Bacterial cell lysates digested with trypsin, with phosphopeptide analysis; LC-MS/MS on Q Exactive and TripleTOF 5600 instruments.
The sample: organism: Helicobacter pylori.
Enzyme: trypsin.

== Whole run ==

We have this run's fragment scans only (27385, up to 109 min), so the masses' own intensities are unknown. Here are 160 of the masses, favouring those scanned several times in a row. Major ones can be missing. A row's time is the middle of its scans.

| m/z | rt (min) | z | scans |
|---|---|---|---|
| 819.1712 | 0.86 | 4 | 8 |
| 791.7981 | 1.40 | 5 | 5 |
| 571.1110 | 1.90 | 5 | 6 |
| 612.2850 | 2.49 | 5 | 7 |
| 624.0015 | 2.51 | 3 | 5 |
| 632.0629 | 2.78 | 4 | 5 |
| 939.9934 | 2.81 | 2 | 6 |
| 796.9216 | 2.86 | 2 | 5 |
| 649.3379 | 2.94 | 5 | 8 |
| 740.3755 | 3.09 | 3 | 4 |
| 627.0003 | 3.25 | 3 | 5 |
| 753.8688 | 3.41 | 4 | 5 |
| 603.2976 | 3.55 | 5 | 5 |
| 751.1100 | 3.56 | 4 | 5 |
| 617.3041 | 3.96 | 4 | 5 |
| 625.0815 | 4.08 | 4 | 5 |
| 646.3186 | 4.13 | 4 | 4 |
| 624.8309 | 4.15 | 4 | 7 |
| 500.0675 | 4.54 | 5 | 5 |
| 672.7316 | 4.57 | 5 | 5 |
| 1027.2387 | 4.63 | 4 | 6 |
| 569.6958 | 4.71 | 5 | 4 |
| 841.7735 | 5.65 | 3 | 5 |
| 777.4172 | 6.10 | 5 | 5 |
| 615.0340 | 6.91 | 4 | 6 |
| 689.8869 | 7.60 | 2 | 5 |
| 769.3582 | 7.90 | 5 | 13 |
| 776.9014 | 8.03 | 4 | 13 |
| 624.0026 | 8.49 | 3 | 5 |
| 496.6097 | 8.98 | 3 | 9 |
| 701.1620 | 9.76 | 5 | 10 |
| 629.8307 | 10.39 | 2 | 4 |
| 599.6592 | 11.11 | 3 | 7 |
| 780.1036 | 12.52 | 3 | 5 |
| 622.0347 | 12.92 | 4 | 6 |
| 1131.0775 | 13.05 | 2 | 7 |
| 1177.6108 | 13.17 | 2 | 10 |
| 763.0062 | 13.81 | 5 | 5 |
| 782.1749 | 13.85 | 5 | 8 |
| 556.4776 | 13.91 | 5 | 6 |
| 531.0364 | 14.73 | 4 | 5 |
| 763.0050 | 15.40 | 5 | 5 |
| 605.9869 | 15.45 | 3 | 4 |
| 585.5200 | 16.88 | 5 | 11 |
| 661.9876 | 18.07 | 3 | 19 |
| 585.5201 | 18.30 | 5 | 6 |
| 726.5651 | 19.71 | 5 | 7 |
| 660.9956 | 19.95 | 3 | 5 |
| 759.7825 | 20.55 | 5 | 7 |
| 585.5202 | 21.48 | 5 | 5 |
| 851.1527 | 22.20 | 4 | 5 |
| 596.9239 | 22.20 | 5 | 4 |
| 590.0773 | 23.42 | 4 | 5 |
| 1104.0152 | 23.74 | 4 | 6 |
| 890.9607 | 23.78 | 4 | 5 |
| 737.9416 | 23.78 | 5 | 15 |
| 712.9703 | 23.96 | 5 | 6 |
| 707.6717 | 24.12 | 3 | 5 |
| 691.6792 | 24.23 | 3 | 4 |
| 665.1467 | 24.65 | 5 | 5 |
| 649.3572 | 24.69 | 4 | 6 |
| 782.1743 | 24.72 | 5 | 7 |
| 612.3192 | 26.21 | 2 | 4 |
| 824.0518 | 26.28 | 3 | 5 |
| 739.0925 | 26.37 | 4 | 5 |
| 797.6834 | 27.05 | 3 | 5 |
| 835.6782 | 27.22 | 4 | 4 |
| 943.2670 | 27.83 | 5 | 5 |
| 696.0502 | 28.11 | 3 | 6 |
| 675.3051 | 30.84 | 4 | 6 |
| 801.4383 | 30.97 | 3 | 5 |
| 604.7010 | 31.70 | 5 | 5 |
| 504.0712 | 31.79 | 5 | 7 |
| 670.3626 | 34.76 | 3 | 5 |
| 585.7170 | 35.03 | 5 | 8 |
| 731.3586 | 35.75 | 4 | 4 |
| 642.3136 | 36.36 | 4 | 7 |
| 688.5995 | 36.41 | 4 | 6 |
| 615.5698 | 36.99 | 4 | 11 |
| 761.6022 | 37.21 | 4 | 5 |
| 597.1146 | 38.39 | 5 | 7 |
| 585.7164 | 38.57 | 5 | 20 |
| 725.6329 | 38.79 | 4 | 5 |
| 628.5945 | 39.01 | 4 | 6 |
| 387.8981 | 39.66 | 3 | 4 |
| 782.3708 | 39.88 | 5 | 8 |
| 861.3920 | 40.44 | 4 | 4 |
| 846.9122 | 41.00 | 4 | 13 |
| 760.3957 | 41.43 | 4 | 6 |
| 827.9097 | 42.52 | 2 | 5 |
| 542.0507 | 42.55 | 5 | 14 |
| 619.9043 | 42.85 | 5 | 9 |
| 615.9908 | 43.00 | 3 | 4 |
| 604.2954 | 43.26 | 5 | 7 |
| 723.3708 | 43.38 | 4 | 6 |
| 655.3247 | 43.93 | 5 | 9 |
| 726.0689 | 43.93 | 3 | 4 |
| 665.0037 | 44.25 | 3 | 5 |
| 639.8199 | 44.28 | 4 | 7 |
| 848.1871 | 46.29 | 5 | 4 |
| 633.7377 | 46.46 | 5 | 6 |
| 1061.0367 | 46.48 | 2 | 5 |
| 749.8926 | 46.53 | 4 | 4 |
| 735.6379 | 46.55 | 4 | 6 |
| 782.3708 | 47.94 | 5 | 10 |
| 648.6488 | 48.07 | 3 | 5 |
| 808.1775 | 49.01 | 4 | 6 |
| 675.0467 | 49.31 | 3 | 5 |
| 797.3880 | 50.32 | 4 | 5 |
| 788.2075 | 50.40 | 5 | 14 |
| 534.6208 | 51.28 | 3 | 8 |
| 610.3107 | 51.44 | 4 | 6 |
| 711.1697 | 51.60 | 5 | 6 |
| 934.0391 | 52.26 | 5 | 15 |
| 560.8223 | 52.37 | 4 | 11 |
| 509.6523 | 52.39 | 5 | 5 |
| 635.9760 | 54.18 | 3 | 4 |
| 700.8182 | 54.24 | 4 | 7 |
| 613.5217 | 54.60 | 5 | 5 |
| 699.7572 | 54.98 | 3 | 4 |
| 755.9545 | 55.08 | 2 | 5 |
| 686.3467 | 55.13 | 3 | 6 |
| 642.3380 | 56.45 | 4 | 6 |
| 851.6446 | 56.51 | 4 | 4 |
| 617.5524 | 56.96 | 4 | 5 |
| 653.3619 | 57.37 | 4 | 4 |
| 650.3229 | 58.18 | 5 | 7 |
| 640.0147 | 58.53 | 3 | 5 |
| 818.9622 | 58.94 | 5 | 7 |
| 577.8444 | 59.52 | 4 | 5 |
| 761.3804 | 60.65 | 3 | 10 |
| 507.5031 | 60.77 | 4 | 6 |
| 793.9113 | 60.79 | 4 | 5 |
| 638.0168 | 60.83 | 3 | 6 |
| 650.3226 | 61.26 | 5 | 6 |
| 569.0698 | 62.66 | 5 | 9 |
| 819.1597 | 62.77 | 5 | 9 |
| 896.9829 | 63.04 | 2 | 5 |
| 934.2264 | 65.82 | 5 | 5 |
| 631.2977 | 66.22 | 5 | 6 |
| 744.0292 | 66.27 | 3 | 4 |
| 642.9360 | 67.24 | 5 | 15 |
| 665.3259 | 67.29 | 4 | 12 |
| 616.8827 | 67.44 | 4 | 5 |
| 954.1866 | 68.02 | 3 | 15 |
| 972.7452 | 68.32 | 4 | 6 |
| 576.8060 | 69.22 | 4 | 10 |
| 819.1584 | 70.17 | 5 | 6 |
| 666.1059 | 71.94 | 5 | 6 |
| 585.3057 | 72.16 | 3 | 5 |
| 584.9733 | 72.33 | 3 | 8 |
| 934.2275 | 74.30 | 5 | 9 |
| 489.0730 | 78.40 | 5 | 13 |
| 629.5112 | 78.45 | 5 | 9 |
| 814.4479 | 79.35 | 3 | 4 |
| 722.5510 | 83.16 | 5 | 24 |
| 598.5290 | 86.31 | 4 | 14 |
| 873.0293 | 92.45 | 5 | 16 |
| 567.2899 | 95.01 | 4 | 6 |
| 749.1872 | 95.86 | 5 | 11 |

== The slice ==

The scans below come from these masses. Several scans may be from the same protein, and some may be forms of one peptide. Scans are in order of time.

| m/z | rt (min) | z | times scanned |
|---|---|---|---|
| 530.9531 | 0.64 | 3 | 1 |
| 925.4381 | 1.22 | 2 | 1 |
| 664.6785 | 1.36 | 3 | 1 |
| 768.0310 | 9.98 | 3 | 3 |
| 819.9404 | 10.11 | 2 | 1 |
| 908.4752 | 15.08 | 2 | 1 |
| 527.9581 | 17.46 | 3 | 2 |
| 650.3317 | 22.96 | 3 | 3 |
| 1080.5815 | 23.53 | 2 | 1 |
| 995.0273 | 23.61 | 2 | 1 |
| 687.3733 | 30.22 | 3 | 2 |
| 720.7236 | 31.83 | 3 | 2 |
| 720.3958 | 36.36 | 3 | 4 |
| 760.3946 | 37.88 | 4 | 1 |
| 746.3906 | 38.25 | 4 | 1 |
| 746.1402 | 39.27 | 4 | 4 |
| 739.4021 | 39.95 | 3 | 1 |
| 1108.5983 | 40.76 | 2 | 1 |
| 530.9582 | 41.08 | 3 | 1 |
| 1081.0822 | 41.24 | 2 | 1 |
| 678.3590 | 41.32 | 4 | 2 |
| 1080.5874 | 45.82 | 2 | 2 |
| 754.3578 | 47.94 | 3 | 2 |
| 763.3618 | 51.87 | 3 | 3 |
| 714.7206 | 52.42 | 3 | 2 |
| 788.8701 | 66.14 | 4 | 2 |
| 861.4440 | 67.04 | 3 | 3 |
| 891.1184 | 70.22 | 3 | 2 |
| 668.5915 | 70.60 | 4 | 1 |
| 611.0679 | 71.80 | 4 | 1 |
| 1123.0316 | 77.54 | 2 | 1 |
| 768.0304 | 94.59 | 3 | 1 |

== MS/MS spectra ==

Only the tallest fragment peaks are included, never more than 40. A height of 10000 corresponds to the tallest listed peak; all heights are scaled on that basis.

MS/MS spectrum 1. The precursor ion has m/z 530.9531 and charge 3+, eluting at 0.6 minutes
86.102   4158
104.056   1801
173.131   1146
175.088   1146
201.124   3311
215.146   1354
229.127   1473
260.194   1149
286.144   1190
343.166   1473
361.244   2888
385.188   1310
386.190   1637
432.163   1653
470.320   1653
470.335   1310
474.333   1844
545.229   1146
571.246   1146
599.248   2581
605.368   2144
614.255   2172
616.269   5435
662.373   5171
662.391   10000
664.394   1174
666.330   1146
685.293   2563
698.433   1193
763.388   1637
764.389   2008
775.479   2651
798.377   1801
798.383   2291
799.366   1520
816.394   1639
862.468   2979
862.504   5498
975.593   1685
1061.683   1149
Putative IDs: {"MANDLALSLGMLTLK": "99%"}
Fragment matches: 260.194 y2, 361.244 y3, 474.333 y4, 605.368 y5, 662.391 y6, 775.479 y7, 862.504 y8, 975.593 y9, 432.163 b4, 545.229 b5, 616.269 b6, 816.394 b8, 599.248 b6-NH3, 798.383 b8-H2O, 799.366 b8-NH3, 175.088 a2, 201.124 internal-LS, 104.056 M immonium

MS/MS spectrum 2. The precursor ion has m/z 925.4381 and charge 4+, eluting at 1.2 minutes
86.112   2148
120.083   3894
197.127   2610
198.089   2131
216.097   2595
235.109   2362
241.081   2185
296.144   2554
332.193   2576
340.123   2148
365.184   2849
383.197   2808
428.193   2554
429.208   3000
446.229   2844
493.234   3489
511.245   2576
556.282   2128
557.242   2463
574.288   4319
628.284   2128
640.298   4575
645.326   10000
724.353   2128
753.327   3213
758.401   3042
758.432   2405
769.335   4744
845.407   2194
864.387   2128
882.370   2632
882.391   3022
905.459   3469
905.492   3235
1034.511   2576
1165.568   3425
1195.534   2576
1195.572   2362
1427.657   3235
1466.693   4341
Putative IDs: {"EDQLTGLKQAM(+15.99)SQEEIQNIVDFMEFLAQNNAK": "90%"}
Fragment matches: 332.193 y3, 446.229 y4, 574.288 y5, 645.326 y6, 758.401 y7, 905.492 y8, 1034.511 y9, 1165.568 y10, 1427.657 y12, 429.208 y4-NH3, 120.083 F immonium

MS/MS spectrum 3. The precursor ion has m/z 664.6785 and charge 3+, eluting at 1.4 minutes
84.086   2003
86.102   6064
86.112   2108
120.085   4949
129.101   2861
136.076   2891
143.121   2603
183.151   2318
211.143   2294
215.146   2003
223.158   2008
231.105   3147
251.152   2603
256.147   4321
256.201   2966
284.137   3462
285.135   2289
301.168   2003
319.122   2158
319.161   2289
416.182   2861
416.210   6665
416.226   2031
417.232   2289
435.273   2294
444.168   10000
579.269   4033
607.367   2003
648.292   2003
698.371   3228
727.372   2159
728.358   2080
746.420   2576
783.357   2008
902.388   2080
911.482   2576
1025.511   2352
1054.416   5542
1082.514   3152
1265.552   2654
Putative IDs: {"HLALVTEFGNGELSYTLK": "55%"}
Fragment matches: 251.152 b2, 435.273 b4, 911.482 b8, 129.101 y1-H2O, 746.420 b7-H2O, 223.158 a2, 136.076 Y immonium

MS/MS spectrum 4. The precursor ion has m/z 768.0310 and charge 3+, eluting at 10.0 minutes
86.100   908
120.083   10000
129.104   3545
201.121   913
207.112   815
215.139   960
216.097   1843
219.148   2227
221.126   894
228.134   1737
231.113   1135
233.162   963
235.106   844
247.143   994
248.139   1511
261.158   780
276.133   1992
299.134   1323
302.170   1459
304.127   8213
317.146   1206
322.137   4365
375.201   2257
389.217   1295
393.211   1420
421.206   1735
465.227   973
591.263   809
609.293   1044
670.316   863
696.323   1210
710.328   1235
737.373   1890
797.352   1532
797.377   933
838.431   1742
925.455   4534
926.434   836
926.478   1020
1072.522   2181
Putative IDs: {"SSFVQFLTNTFSTGSYQLM(+15.99)K": "60%"}
Fragment matches: 322.137 b3, 421.206 b4, 696.323 b6, 129.104 y1-H2O, 925.455 y8-H2O, 926.434 y8-NH3, 304.127 b3-H2O, 393.211 a4, 207.112 internal-SF-CO, 215.139 internal-LT, 216.097 internal-TN, 219.148 internal-FV-CO, 228.134 internal-VQ, 235.106 internal-SF, 247.143 internal-FV, 248.139 internal-QF-CO, 261.158 internal-FL, 276.133 internal-QF, 299.134 internal-TNT-H2O, 317.146 internal-TNT, 375.201 internal-FVQ, 389.217 internal-QFL, 120.083 F immonium

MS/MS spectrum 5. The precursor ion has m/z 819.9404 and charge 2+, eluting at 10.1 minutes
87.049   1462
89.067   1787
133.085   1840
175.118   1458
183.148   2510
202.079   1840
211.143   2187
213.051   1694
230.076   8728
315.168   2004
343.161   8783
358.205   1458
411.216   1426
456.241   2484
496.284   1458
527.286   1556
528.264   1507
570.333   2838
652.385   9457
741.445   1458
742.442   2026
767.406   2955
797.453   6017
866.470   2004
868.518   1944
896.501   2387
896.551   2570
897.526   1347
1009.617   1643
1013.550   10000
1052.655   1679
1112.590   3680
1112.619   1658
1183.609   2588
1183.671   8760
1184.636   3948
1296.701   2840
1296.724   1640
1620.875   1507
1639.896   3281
Putative IDs: {"DNLIAVFVDH(+57.02)GLLR": "70%"}
Fragment matches: 175.118 y1, 652.385 y5, 767.406 y6, 866.470 y7, 1013.550 y8, 1112.619 y9, 1183.671 y10, 1296.724 y11, 230.076 b2, 343.161 b3, 456.241 b4, 527.286 b5, 213.051 b2-NH3, 202.079 a2, 315.168 a3

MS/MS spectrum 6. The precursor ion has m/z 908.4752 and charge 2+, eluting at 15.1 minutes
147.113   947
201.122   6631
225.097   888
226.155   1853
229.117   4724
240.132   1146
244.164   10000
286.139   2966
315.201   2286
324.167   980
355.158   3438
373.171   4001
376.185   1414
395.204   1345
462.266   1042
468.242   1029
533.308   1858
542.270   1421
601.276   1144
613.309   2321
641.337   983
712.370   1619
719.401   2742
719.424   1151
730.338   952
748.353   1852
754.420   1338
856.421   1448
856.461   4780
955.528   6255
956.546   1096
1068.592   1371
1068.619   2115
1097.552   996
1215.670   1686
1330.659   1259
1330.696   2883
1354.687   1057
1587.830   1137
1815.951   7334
Putative IDs: {"DLGSLDFIVHSVAFAPK": "99%"}
Fragment matches: 147.113 y1, 244.164 y2, 315.201 y3, 462.266 y4, 533.308 y5, 719.401 y7, 856.461 y8, 955.528 y9, 1068.619 y10, 1215.670 y11, 1330.696 y12, 1587.830 y15, 229.117 b2, 286.139 b3, 373.171 b4, 601.276 b6, 748.353 b7, 1097.552 b10, 1354.687 b13, 226.155 y2-H2O, 355.158 b4-H2O, 468.242 b5-H2O, 730.338 b7-H2O, 201.122 a2, 1815.951 precursor, 225.097 internal-HS, 324.167 internal-VHS, 376.185 internal-LDF, 395.204 internal-HSVA

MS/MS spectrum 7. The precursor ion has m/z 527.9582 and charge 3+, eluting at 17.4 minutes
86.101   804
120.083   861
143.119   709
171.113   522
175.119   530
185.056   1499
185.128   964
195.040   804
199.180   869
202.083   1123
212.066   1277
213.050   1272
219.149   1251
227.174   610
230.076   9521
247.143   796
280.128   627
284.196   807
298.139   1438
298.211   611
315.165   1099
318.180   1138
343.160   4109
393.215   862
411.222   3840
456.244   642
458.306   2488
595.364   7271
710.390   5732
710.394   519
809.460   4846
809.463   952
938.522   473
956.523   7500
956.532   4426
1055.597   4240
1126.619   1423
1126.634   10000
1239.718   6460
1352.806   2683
Putative IDs: {"DNLIAVFVDHGLLR": "99%"}
Fragment matches: 175.119 y1, 458.306 y4, 595.364 y5, 710.394 y6, 809.463 y7, 956.532 y8, 1055.597 y9, 1126.634 y10, 1239.718 y11, 1352.806 y12, 230.076 b2, 343.160 b3, 456.244 b4, 938.522 y8-H2O, 212.066 b2-H2O, 213.050 b2-NH3, 202.083 a2, 315.165 a3, 143.119 internal-AV-CO, 171.113 internal-AV, 185.128 internal-IA, 199.180 internal-LI-CO, 219.149 internal-VF-CO, 227.174 internal-LI, 247.143 internal-VF, 284.196 internal-IAV, 298.211 internal-LIA, 318.180 internal-AVF, 120.083 F immonium

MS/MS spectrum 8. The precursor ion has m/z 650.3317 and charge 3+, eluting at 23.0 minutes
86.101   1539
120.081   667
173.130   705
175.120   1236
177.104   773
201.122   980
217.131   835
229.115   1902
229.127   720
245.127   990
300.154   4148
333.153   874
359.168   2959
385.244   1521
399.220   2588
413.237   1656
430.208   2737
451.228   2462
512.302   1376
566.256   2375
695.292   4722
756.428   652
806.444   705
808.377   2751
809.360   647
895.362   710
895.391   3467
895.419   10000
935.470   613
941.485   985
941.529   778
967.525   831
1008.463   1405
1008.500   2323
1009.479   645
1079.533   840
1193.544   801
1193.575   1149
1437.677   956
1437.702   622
Putative IDs: {"IDAIVPFNALSLEDFER": "99%"}
Fragment matches: 175.120 y1, 451.228 y3, 566.256 y4, 695.292 y5, 808.377 y6, 895.419 y7, 1008.500 y8, 1079.533 y9, 1193.575 y10, 1437.702 y12, 229.115 b2, 300.154 b3, 413.237 b4, 512.302 b5, 756.428 b7, 201.122 a2, 385.244 a4, 217.131 internal-PF-CO, 245.127 internal-PF, 333.153 internal-FNA, 359.168 internal-PFN, 399.220 internal-DAIV, 430.208 internal-PFNA, 120.081 F immonium

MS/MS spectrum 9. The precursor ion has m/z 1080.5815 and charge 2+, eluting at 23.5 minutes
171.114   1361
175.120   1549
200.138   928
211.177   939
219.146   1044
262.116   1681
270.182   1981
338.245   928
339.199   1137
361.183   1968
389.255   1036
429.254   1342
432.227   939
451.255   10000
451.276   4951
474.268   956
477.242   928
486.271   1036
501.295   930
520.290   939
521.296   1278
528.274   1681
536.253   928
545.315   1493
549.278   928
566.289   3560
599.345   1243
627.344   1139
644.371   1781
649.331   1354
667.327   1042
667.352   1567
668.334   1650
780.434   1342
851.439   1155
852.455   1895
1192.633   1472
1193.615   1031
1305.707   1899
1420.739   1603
Putative IDs: {"VAVFNLPNLNNLAITS(+27.99)YIR": "50%", "VAVFNLPNLNNLAITS(+27.99)YLR": "40%"}
Mass alone cannot separate the I and L versions.
Fragment matches, assuming the first: 175.120 y1, 566.289 y4, 667.352 y5, 780.434 y6, 1192.633 y10, 1305.707 y11, 171.114 b2, 270.182 b3, 644.371 b6, 649.331 y5-H2O, 627.344 b6-NH3, 432.227 internal-AVFN

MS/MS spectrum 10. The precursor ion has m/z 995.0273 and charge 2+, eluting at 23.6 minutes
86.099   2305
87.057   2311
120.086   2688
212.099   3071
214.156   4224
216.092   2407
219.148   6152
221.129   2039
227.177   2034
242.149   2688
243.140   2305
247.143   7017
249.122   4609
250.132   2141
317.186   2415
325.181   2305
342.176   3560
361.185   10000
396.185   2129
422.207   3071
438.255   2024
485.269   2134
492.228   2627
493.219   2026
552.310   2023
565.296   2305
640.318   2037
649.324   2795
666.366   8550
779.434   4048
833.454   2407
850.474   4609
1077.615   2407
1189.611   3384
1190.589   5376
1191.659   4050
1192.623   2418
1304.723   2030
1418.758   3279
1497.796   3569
Putative IDs: {"VFNLPNLNNLAITNYIR": "45%", "VFNLPNLNNLAITNYLR": "45%"}
Mass alone cannot separate the I and L versions.
Fragment matches, assuming the first: 565.296 y4, 779.434 y6, 850.474 y7, 1077.615 y9, 1191.659 y10, 1304.723 y11, 1418.758 y12, 247.143 b2, 361.185 b3, 649.324 y5-NH3, 833.454 y7-NH3, 1497.796 y13-H2O, 1192.623 b11-H2O, 219.148 a2, 342.176 internal-NLN, 86.099 L/I immonium

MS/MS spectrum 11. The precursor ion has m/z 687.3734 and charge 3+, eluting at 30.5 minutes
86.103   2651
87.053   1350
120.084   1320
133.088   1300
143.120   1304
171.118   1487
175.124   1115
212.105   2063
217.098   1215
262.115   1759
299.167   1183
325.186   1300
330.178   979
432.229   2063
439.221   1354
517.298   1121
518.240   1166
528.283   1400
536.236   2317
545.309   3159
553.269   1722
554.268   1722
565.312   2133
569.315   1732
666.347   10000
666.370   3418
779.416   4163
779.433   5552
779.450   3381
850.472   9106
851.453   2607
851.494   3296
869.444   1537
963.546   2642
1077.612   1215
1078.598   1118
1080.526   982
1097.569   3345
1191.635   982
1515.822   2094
Putative IDs: {"AVFNLPNLNNLAITNYIR": "50%", "AVFNLPNLNNLAITNYLR": "50%"}
Mass alone cannot separate the I and L versions.
Fragment matches, assuming the first: 565.312 y4, 666.347 y5, 779.433 y6, 850.472 y7, 963.546 y8, 1077.612 y9, 1191.635 y10, 1515.822 y13, 432.229 b4, 545.309 b5, 1097.569 b10, 528.283 b5-NH3, 851.494 b8-H2O, 1080.526 b10-NH3, 143.120 a2, 262.115 internal-FN, 299.167 internal-NLA, 325.186 internal-NLP, 553.269 internal-PNLNN, 120.084 F immonium

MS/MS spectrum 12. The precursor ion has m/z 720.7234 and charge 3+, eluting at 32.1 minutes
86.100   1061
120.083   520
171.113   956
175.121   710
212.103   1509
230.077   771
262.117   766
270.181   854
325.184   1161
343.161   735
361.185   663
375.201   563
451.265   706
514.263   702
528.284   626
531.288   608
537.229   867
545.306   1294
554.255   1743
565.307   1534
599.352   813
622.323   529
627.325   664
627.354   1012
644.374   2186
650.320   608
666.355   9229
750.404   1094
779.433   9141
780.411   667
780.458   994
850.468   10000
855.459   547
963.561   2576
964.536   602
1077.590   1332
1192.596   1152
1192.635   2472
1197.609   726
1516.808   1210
Putative IDs: {"VAVFNLPDLNNLAITNYIR": "99%"}
Fragment matches: 175.121 y1, 451.265 y3, 565.307 y4, 666.355 y5, 779.433 y6, 850.468 y7, 963.561 y8, 1077.590 y9, 1516.808 y13, 171.113 b2, 270.181 b3, 531.288 b5, 644.374 b6, 1197.609 b11, 750.404 y13-NH3^2+, 514.263 b5-NH3, 627.354 b6-NH3, 262.117 internal-FN, 325.184 internal-NLP, 343.161 internal-DLN, 361.185 internal-VFN, 375.201 internal-FNL, 554.255 internal-PDLNN, 120.083 F immonium

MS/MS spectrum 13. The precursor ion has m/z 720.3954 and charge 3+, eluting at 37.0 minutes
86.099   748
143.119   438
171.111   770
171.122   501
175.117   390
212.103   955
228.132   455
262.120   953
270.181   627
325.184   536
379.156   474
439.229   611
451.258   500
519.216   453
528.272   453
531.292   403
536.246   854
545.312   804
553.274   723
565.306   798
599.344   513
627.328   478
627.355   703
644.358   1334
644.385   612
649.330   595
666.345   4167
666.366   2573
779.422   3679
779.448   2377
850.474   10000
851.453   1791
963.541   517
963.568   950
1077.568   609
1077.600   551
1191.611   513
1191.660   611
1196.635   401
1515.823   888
Putative IDs: {"VAVFNLPNLNNLAITNYIR": "50%", "VAVFNLPNLNNLAITNYLR": "50%"}
Mass alone cannot separate the I and L versions.
Fragment matches, assuming the first: 175.117 y1, 451.258 y3, 565.306 y4, 666.366 y5, 779.448 y6, 850.474 y7, 963.568 y8, 1077.600 y9, 1191.660 y10, 1515.823 y13, 171.111 b2, 270.181 b3, 531.292 b5, 644.385 b6, 1196.635 b11, 649.330 y5-NH3, 644.358 y11-NH3^2+, 627.355 b6-NH3, 143.119 a2, 212.103 internal-PN, 228.132 internal-NL, 262.120 internal-FN, 325.184 internal-NLP, 439.229 internal-NLPN, 553.274 internal-PNLNN, 86.099 L/I immonium

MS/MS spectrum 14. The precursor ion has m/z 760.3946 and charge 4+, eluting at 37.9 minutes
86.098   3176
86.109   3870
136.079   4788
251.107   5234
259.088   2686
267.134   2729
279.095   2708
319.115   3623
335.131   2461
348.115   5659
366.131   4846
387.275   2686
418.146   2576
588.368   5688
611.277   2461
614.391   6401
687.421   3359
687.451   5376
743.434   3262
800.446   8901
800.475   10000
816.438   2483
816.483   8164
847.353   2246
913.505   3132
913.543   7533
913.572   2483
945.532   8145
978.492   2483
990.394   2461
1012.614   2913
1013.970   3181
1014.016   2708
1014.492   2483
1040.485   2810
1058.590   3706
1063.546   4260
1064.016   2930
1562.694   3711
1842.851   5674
Putative IDs: {"(+57.02)-SPLDNKPFEEYLHSQIAVIGENILVR": "30%"}
Fragment matches: 387.275 y3, 614.391 y5, 743.434 y6, 800.475 y7, 913.543 y8, 1012.614 y9, 1842.851 b15, 978.492 b16^2+, 1014.016 b17^2+, 1063.546 b18^2+, 86.098 L/I immonium, 136.079 Y immonium

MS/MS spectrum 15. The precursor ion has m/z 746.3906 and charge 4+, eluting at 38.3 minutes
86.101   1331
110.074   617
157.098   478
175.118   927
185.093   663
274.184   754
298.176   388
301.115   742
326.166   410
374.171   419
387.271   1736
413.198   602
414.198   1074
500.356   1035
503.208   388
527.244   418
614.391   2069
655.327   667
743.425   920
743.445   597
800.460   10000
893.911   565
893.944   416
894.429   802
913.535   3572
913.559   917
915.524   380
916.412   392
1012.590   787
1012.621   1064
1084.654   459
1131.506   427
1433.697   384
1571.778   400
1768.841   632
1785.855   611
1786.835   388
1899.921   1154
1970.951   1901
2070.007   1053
Putative IDs: {"SPLDNKPFEEYLHSQ(+0.98)IAVIGENILVR": "55%", "SPLDNKPFEEYLHSQIAVIGENILVR selected as M+1": "30%"}
Deamidation and a 13C precursor both add about 1 Da.
Fragment matches, assuming the first: 175.118 y1, 274.184 y2, 387.271 y3, 500.356 y4, 614.391 y5, 743.445 y6, 800.460 y7, 913.535 y8, 1012.621 y9, 185.093 b2, 298.176 b3, 413.198 b4, 527.244 b5, 1433.697 b12, 1786.835 b15, 893.911 b15^2+, 1899.921 b16, 1970.951 b17, 2070.007 b18, 1768.841 b15-H2O, 157.098 a2, 301.115 internal-GEN, 374.171 internal-PFE, 414.198 internal-IGEN, 110.074 H immonium

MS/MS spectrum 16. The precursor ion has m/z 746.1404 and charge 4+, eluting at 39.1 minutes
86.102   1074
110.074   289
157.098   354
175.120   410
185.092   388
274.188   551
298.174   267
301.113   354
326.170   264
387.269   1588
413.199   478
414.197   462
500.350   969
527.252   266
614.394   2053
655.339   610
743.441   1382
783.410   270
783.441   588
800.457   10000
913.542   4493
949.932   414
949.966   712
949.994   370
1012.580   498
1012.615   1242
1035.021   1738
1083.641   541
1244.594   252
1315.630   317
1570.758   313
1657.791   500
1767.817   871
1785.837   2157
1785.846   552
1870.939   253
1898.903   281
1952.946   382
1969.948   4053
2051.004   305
Putative IDs: {"SPLDNKPFEEYLHSQIAVIGENILVR": "99%"}
Fragment matches: 175.120 y1, 274.188 y2, 387.269 y3, 500.350 y4, 614.394 y5, 743.441 y6, 800.457 y7, 913.542 y8, 1012.615 y9, 1083.641 y10, 185.092 b2, 298.174 b3, 413.199 b4, 527.252 b5, 655.339 b6, 1570.758 b13, 1657.791 b14, 1785.846 b15, 1898.903 b16, 949.966 b16^2+, 1969.948 b17, 1035.021 b18^2+, 783.441 y7-NH3, 1767.817 b15-H2O, 1952.946 b17-NH3, 2051.004 b18-H2O, 157.098 a2, 1870.939 a16, 301.113 internal-GEN, 326.170 internal-PLD, 414.197 internal-IGEN

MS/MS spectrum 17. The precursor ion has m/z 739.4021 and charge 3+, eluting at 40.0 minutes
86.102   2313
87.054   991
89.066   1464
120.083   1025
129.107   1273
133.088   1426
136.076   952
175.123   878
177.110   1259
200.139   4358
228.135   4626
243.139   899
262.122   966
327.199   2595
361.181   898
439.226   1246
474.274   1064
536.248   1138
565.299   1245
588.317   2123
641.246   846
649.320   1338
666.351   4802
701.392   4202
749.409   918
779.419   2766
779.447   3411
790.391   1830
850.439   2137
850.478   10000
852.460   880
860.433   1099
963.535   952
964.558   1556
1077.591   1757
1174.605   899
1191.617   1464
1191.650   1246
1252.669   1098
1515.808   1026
Putative IDs: {"(+57.02)-VAVFNLPNLNNLAITNYIR": "35%", "(+57.02)-VAVFNLPNLNNLAITNYLR": "35%"}
Mass alone cannot separate the I and L versions.
Fragment matches, assuming the first: 565.299 y4, 666.351 y5, 779.447 y6, 850.478 y7, 1077.591 y9, 1191.650 y10, 1515.808 y13, 228.135 b2, 327.199 b3, 474.274 b4, 588.317 b5, 701.392 b6, 649.320 y5-NH3, 1174.605 y10-NH3, 749.409 y13-H2O^2+, 200.139 a2, 439.226 internal-NLPN, 87.054 N immonium, 120.083 F immonium, 136.076 Y immonium

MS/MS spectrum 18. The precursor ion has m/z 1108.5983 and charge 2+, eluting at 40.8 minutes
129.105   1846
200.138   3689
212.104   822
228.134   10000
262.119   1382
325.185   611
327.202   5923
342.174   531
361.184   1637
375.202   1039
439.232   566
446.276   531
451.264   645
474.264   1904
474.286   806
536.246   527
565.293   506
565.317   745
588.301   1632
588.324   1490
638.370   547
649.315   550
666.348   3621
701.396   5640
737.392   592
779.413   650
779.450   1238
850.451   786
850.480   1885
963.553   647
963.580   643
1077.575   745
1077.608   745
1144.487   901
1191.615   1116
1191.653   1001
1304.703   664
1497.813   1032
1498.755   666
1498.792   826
Putative IDs: {"(+57.02)-VAVFNLPNLNNLAITNYIR": "35%", "(+57.02)-VAVFNLPNLNNLAITNYLR": "35%"}
Mass alone cannot separate the I and L versions.
Fragment matches, assuming the first: 451.264 y3, 565.317 y4, 666.348 y5, 779.450 y6, 850.480 y7, 963.553 y8, 1077.608 y9, 1191.653 y10, 228.134 b2, 327.202 b3, 474.264 b4, 588.324 b5, 701.396 b6, 1497.813 y13-H2O, 1498.792 y13-NH3, 200.138 a2, 446.276 a4, 212.104 internal-PN, 262.119 internal-FN, 325.185 internal-NLP, 342.174 internal-NLN, 361.184 internal-VFN, 375.202 internal-FNL, 439.232 internal-NLPN

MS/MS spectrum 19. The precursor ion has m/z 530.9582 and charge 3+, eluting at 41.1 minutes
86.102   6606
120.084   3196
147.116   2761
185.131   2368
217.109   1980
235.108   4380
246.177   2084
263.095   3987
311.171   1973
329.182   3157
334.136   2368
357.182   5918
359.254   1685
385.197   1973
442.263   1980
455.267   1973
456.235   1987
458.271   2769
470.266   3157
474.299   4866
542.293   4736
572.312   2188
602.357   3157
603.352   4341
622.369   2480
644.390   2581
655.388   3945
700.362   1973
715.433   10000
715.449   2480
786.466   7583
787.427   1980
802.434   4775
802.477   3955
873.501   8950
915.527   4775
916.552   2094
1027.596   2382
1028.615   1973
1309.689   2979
Putative IDs: {"FDAIGLTSALQDLVK": "99%"}
Fragment matches: 147.116 y1, 246.177 y2, 474.299 y4, 602.357 y5, 715.433 y6, 786.466 y7, 873.501 y8, 334.136 b3, 700.362 b7-H2O, 235.108 a2, 120.084 F immonium

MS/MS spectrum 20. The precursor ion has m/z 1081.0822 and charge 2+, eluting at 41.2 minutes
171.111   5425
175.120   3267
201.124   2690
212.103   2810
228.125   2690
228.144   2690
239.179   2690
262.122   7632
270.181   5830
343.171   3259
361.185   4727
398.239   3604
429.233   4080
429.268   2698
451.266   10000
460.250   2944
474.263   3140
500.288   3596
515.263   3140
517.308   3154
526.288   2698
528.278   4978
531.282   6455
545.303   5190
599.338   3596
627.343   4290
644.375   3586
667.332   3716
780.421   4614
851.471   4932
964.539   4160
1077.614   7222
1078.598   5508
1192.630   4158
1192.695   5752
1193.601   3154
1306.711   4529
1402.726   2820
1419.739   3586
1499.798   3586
Compared with scan 12, this peptide measures about 1.00 Da heavier. The peaks in common include scan 12's b2, b3, b5, b6, y1 and y3. Shifted by that mass: scan 12's y6 to 780.421, y7 to 851.471, y9 to 1078.598.
Putative IDs: {"VAVFNLPDLNNLAITN(+0.98)YIR": "90%"}
Fragment matches: 175.120 y1, 451.266 y3, 667.332 y5, 780.421 y6, 851.471 y7, 964.539 y8, 1078.598 y9, 1192.630 y10, 171.111 b2, 270.181 b3, 531.282 b5, 644.375 b6, 1402.726 y12-H2O, 1499.798 y13-H2O, 627.343 b6-NH3, 361.185 internal-VFN

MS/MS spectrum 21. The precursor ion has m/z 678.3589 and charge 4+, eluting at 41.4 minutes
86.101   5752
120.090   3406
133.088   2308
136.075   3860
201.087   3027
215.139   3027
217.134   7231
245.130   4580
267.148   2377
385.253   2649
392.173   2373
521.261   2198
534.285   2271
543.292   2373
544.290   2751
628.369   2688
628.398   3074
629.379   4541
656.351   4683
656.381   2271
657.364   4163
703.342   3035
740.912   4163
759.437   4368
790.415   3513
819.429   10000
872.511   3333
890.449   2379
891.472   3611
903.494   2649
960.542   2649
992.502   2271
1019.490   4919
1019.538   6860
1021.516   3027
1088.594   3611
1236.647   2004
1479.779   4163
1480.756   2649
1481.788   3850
Putative IDs: {"LRESGIYAEIVPFFESIENIQKK": "90%"}
Fragment matches: 759.437 y6, 872.511 y7, 1088.594 y9, 1479.779 y12, 543.292 b5, 656.381 b6, 819.429 b7, 385.253 y3-H2O, 1019.538 y17-NH3^2+, 656.351 b12-NH3^2+, 136.075 Y immonium

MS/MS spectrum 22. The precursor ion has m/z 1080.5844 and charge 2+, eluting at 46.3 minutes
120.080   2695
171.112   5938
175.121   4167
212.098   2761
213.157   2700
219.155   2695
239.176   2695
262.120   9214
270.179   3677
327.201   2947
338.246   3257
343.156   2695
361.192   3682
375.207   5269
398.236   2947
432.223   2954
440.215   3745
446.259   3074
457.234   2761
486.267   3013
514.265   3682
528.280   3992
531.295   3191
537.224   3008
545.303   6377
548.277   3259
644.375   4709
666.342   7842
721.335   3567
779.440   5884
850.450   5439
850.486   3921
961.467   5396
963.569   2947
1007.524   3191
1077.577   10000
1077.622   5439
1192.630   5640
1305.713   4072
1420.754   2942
Putative IDs: {"VAVFNLPNLN(+0.98)NLAITNYIR": "45%", "VAVFNLPNLN(+0.98)NLAITNYLR": "45%", "VAVFNLPNLNN(+0.98)LAITNYIR": "5%"}
Fragment matches, assuming the first: 175.121 y1, 779.440 y6, 850.486 y7, 963.569 y8, 1077.622 y9, 1192.630 y10, 1305.713 y11, 171.112 b2, 270.179 b3, 531.295 b5, 644.375 b6, 548.277 y4-NH3, 514.265 b5-NH3, 432.223 internal-AVFN, 440.215 internal-PNLN(+0.98), 120.080 F immonium

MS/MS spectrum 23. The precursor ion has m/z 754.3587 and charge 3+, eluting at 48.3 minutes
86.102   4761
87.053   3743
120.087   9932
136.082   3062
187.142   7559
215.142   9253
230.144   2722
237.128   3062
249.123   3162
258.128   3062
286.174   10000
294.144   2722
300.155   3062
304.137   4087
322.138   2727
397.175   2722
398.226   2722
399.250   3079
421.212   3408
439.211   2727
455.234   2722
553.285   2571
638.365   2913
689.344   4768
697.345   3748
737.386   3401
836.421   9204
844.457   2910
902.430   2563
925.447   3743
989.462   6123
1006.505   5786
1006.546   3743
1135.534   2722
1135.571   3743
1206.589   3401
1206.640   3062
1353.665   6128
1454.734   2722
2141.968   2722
Putative IDs: {"SSFVQFLTNTFSTGSYSLM(+15.99)K": "90%"}
Fragment matches: 294.144 y2, 902.430 y8, 989.462 y9, 322.138 b3, 421.212 b4, 737.386 y7-CH4SO, 1006.505 b9-H2O

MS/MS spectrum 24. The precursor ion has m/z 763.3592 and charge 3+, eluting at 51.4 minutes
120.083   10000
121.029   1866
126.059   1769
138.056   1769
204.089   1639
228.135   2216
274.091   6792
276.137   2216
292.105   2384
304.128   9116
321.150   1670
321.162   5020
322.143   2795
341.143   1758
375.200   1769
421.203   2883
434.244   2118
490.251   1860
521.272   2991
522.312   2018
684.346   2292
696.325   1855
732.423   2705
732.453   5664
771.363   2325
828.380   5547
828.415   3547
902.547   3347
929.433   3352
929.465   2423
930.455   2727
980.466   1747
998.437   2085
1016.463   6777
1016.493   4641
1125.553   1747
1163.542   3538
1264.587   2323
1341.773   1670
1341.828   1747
Putative IDs: {"SSFVQFLTNTFSTGSYNLM(+15.99)K": "99%"}
Fragment matches: 521.272 y4, 684.346 y5, 771.363 y6, 828.380 y7, 929.433 y8, 1016.463 y9, 1163.542 y10, 1264.587 y11, 322.143 b3, 421.203 b4, 696.325 b6, 1125.553 b10, 276.137 y2-H2O, 998.437 y9-H2O, 304.128 b3-H2O, 228.135 internal-VQ, 375.200 internal-FVQ, 120.083 F immonium

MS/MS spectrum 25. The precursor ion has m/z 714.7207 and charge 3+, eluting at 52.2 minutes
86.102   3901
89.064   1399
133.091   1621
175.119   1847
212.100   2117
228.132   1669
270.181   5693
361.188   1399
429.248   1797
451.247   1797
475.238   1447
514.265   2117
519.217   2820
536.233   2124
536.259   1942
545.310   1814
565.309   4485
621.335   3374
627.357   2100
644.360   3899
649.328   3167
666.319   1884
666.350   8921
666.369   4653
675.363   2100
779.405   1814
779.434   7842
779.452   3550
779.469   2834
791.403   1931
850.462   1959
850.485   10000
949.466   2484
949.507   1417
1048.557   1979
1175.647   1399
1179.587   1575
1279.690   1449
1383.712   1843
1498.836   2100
Putative IDs: {"VAVFN(-17.03)LPNLNNLAITNYIR": "30%"}
Fragment matches: 175.119 y1, 565.309 y4, 666.350 y5, 779.434 y6, 850.485 y7, 270.181 b3, 514.265 b5, 627.357 b6, 649.328 y5-NH3, 644.360 y11-NH3^2+, 1048.557 b10-NH3, 228.132 internal-NL

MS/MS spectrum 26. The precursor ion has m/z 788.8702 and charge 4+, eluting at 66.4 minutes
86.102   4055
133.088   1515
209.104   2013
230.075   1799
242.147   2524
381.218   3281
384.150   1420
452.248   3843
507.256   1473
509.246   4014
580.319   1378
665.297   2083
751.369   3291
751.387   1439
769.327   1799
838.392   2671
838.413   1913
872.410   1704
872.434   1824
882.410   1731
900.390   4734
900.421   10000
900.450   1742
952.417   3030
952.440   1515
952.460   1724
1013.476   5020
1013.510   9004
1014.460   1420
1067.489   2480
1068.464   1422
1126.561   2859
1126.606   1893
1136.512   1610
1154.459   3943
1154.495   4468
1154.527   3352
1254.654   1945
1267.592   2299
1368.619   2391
Putative IDs: {"AHSNVYDLLLQVMDNATLSDNSGNQASFK": "99%"}
Fragment matches: 381.218 y3, 452.248 y4, 580.319 y5, 751.369 y7, 838.413 y8, 952.440 y9, 1067.489 y10, 1154.495 y11, 1267.592 y12, 1368.619 y13, 900.390 y17^2+, 209.104 b2, 509.246 b5, 900.421 b8, 1013.510 b9, 507.256 b9^2+, 1126.606 b10, 1254.654 b11, 1136.512 y11-H2O, 769.327 b7-H2O, 882.410 b8-H2O, 230.075 internal-DN

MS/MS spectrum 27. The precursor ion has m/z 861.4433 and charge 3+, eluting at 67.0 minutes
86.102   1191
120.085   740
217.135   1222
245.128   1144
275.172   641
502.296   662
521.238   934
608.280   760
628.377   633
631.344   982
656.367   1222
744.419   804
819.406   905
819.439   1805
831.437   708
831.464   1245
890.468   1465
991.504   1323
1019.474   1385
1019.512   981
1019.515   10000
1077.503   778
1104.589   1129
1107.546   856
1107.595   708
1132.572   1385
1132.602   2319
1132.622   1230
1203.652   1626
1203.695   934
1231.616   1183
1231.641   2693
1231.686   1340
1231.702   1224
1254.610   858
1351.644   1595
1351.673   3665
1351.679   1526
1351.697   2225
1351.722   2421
Compared with scan 21, this peptide measures about 128.10 Da lighter. Shared peaks include scan 21's b6 and b7. Moved by the same mass: that scan's y6 to 631.344 (y5 here), y7 to 744.419 (y6 here), y12 to 1351.697 (y11 here).
Putative IDs: {"LRESGIYAEIVPFFESIENIQK": "99%"}
Fragment matches: 275.172 y2, 502.296 y4, 631.344 y5, 744.419 y6, 831.464 y7, 1107.546 y9, 1351.697 y11, 656.367 b6, 819.439 b7, 890.468 b8, 1019.515 b9, 1132.602 b10, 1231.686 b11, 628.377 a6, 217.135 internal-PF-CO, 245.128 internal-PF, 521.238 internal-PFFE

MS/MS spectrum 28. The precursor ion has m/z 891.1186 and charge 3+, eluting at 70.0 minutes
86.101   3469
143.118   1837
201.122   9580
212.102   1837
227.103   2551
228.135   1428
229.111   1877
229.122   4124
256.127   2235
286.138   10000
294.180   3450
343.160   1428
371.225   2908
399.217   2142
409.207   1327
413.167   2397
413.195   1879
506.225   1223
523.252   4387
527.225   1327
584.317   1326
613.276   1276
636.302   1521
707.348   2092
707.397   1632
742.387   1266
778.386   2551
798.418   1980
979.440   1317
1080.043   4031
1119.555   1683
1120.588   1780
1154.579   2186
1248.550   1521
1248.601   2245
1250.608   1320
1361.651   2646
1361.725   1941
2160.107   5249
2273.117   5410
Putative IDs: {"DLNINPEWISKIENLNAALNDFK": "90%"}
Fragment matches: 294.180 y2, 409.207 y3, 523.252 y4, 1248.601 y11, 1361.725 y12, 229.122 b2, 343.160 b3, 506.225 y4-NH3, 778.386 b7-H2O, 201.122 a2, 371.225 internal-KIE, 527.225 internal-NPEW

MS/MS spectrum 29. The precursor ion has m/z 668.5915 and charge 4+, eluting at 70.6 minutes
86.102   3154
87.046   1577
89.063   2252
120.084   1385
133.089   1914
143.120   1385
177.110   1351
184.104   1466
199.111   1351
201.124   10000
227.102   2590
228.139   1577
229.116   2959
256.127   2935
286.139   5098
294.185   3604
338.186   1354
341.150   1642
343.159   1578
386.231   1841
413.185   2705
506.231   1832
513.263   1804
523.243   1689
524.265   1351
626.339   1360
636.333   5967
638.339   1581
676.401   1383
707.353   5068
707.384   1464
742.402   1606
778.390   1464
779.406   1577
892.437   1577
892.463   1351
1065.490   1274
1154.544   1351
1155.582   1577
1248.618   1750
Same neutral mass as scan 28, at another charge. Recurring here: that scan's b2, b3, y2, y4 and y11.
Putative IDs: {"DLNINPEWISKIENLNAALNDFK": "90%"}
Fragment matches: 294.185 y2, 523.243 y4, 636.333 y5, 707.384 y6, 892.463 y8, 1248.618 y11, 229.116 b2, 343.159 b3, 506.231 y4-NH3, 201.124 a2

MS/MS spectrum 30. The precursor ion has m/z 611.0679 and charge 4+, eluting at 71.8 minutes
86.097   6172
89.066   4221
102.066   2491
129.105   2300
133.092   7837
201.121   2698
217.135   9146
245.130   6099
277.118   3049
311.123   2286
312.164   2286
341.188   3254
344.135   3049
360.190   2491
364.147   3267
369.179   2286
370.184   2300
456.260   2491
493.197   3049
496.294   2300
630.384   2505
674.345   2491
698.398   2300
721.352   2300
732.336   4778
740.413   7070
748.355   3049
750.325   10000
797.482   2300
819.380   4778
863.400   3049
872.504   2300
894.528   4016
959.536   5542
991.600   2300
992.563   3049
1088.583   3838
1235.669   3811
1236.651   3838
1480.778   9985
Putative IDs: {"ESGIYAEIVPFFESIENIQKK": "90%"}
Fragment matches: 630.384 y5, 872.504 y7, 959.536 y8, 1088.583 y9, 1235.669 y10, 750.325 b7, 863.400 b8, 369.179 b4-H2O, 364.147 internal-YAE, 86.097 L/I immonium

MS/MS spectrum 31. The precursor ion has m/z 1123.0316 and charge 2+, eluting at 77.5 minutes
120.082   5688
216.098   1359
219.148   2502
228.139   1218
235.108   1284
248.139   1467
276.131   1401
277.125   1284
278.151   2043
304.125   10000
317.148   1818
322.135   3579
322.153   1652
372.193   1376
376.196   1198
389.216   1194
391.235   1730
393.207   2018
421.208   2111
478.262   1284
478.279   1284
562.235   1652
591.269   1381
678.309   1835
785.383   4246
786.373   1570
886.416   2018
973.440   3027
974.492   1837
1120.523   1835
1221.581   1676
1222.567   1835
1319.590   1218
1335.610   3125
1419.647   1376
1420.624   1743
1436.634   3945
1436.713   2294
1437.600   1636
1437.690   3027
Relative to scan 23, this peptide measures about 16.01 Da lighter. Recurring here: scan 23's b3 and b4. Shifted by that mass: that scan's y8 to 886.416, y9 to 973.440.
Putative IDs: {"SSFVQFLTNTFSTGSYSLMK": "90%"}
Fragment matches: 278.151 y2, 391.235 y3, 478.262 y4, 785.383 y7, 886.416 y8, 973.440 y9, 1120.523 y10, 1221.581 y11, 1335.610 y12, 1436.634 y13, 322.135 b3, 421.208 b4, 1419.647 y13-NH3, 304.125 b3-H2O, 678.309 b6-H2O, 393.207 a4, 216.098 internal-TN, 248.139 internal-QF-CO, 276.131 internal-QF, 389.216 internal-QFL, 120.082 F immonium

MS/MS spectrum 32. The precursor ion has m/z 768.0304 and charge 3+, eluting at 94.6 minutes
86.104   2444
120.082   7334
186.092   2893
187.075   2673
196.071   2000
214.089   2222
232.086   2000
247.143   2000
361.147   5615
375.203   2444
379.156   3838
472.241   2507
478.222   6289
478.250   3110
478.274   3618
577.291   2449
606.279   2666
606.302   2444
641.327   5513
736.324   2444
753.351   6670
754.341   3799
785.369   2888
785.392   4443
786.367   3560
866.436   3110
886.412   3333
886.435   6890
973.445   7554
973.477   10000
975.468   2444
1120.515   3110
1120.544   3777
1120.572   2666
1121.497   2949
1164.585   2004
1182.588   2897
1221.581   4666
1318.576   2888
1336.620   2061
Against scan 31, this peptide measures about 57.02 Da heavier. Shared peaks include scan 31's y4, y7, y8, y10 and y11. Moved by the same mass: scan 31's b3 to 379.156, b4 to 478.222.
Putative IDs: {"(+57.02)-SSFVQFLTNTFSTGSYSLMK": "60%"}
Fragment matches: 478.274 y4, 641.327 y5, 785.392 y7, 886.435 y8, 973.477 y9, 1120.544 y10, 1221.581 y11, 379.156 b3, 478.222 b4, 606.279 b5, 753.351 b6, 866.436 b7, 1182.588 b10, 1318.576 y12-NH3, 361.147 b3-H2O, 736.324 b6-NH3, 1164.585 b10-H2O, 247.143 internal-FV, 375.203 internal-FVQ, 120.082 F immonium

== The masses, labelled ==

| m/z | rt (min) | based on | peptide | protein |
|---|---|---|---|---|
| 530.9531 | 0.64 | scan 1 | MANDLALSLGMLTLK | aroB |
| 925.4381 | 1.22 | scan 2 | EDQLTGLKQAM(+15.99)SQEEIQNIVDFMEFLAQNNAK | a variant or close relative of cagA |
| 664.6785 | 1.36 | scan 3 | HLALVTEFGNGELSYTLK (uncertain) | cagA, if the peptide is right |
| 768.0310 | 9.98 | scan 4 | SSFVQFLTNTFSTGSYQLM(+15.99)K (uncertain) | a variant or close relative of cagA, if the peptide is right |
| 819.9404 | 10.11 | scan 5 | DNLIAVFVDH(+57.02)GLLR (uncertain) | guaA, if the peptide is right |
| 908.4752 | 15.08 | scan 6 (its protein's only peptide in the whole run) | DLGSLDFIVHSVAFAPK | fabI (rests on one peptide) |
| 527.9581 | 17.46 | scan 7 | DNLIAVFVDHGLLR | guaA |
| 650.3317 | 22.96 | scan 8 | IDAIVPFNALSLEDFER | Chaperone protein ClpB (A0AB37V0S0) |
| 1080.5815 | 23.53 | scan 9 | VAVFNLPNLNNLAITS(+27.99)YIR (I or L uncertain) | a variant or close relative of cagA |
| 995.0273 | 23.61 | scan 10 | VFNLPNLNNLAITNYIR (I or L uncertain) | cagA |
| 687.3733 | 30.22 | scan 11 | AVFNLPNLNNLAITNYIR (I or L uncertain) | cagA |
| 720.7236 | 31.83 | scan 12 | VAVFNLPDLNNLAITNYIR | cagA (or a close relative) |
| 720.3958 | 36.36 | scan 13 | VAVFNLPNLNNLAITNYIR (I or L uncertain) | cagA |
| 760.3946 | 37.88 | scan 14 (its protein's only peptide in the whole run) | (+57.02)-SPLDNKPFEEYLHSQIAVIGENILVR (only a guess) | tsf, if the peptide is right (rests on one peptide) |
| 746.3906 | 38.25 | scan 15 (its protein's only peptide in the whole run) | SPLDNKPFEEYLHSQ(+0.98)IAVIGENILVR (uncertain) | tsf (rests on one peptide) |
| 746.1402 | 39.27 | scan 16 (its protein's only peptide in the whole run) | SPLDNKPFEEYLHSQIAVIGENILVR | tsf (rests on one peptide) |
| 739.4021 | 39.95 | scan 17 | (+57.02)-VAVFNLPNLNNLAITNYIR (only a guess) | cagA, if the peptide is right |
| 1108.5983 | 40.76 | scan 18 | (+57.02)-VAVFNLPNLNNLAITNYIR (only a guess) | cagA, if the peptide is right |
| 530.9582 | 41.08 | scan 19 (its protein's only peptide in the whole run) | FDAIGLTSALQDLVK | LTA synthase family protein (A0AAE7TQY0) (rests on one peptide) |
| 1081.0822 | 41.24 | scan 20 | VAVFNLPDLNNLAITN(+0.98)YIR | cagA (or a close relative) |
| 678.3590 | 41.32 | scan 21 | LRESGIYAEIVPFFESIENIQKK | guaA |
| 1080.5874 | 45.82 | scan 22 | VAVFNLPNLN(+0.98)NLAITNYIR (site uncertain) | cagA |
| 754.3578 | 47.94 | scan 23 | SSFVQFLTNTFSTGSYSLM(+15.99)K | cagA |
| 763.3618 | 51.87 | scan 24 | SSFVQFLTNTFSTGSYNLM(+15.99)K | a variant or close relative of cagA |
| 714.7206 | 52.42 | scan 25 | VAVFN(-17.03)LPNLNNLAITNYIR (only a guess) | cagA, if the peptide is right |
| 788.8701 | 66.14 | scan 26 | AHSNVYDLLLQVMDNATLSDNSGNQASFK | a variant or close relative of Chaperone protein ClpB (A0AB37V0S0) |
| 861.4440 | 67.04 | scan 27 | LRESGIYAEIVPFFESIENIQK | guaA |
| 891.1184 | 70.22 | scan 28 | DLNINPEWISKIENLNAALNDFK | a variant or close relative of cagA |
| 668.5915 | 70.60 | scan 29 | DLNINPEWISKIENLNAALNDFK | a variant or close relative of cagA |
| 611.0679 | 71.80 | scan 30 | ESGIYAEIVPFFESIENIQKK | guaA |
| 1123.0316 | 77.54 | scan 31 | SSFVQFLTNTFSTGSYSLMK | cagA |
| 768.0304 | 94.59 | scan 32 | (+57.02)-SSFVQFLTNTFSTGSYSLMK (uncertain) | cagA, if the peptide is right |

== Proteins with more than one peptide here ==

- Scans 2, 9, 10, 11, 12, 13, 20, 22, 23, 24, 28, 29 and 31: 9 peptides of Cag pathogenicity island protein (cagA, Q9RF16) or of its close relatives. Scans 3, 4, 17, 18, 25 and 32 may belong here too.
- Scans 7, 21, 27 and 30: 4 peptides of GMP synthase [glutamine-hydrolyzing] (guaA, A0A518YEC5). These scans cover residues 19-41 and 235-248 of its 508 residues. Scan 5 may belong here too.
- Scans 8 and 26: 2 peptides of Chaperone protein ClpB (EC547_01705, A0AB37V0S0) or of its close relatives.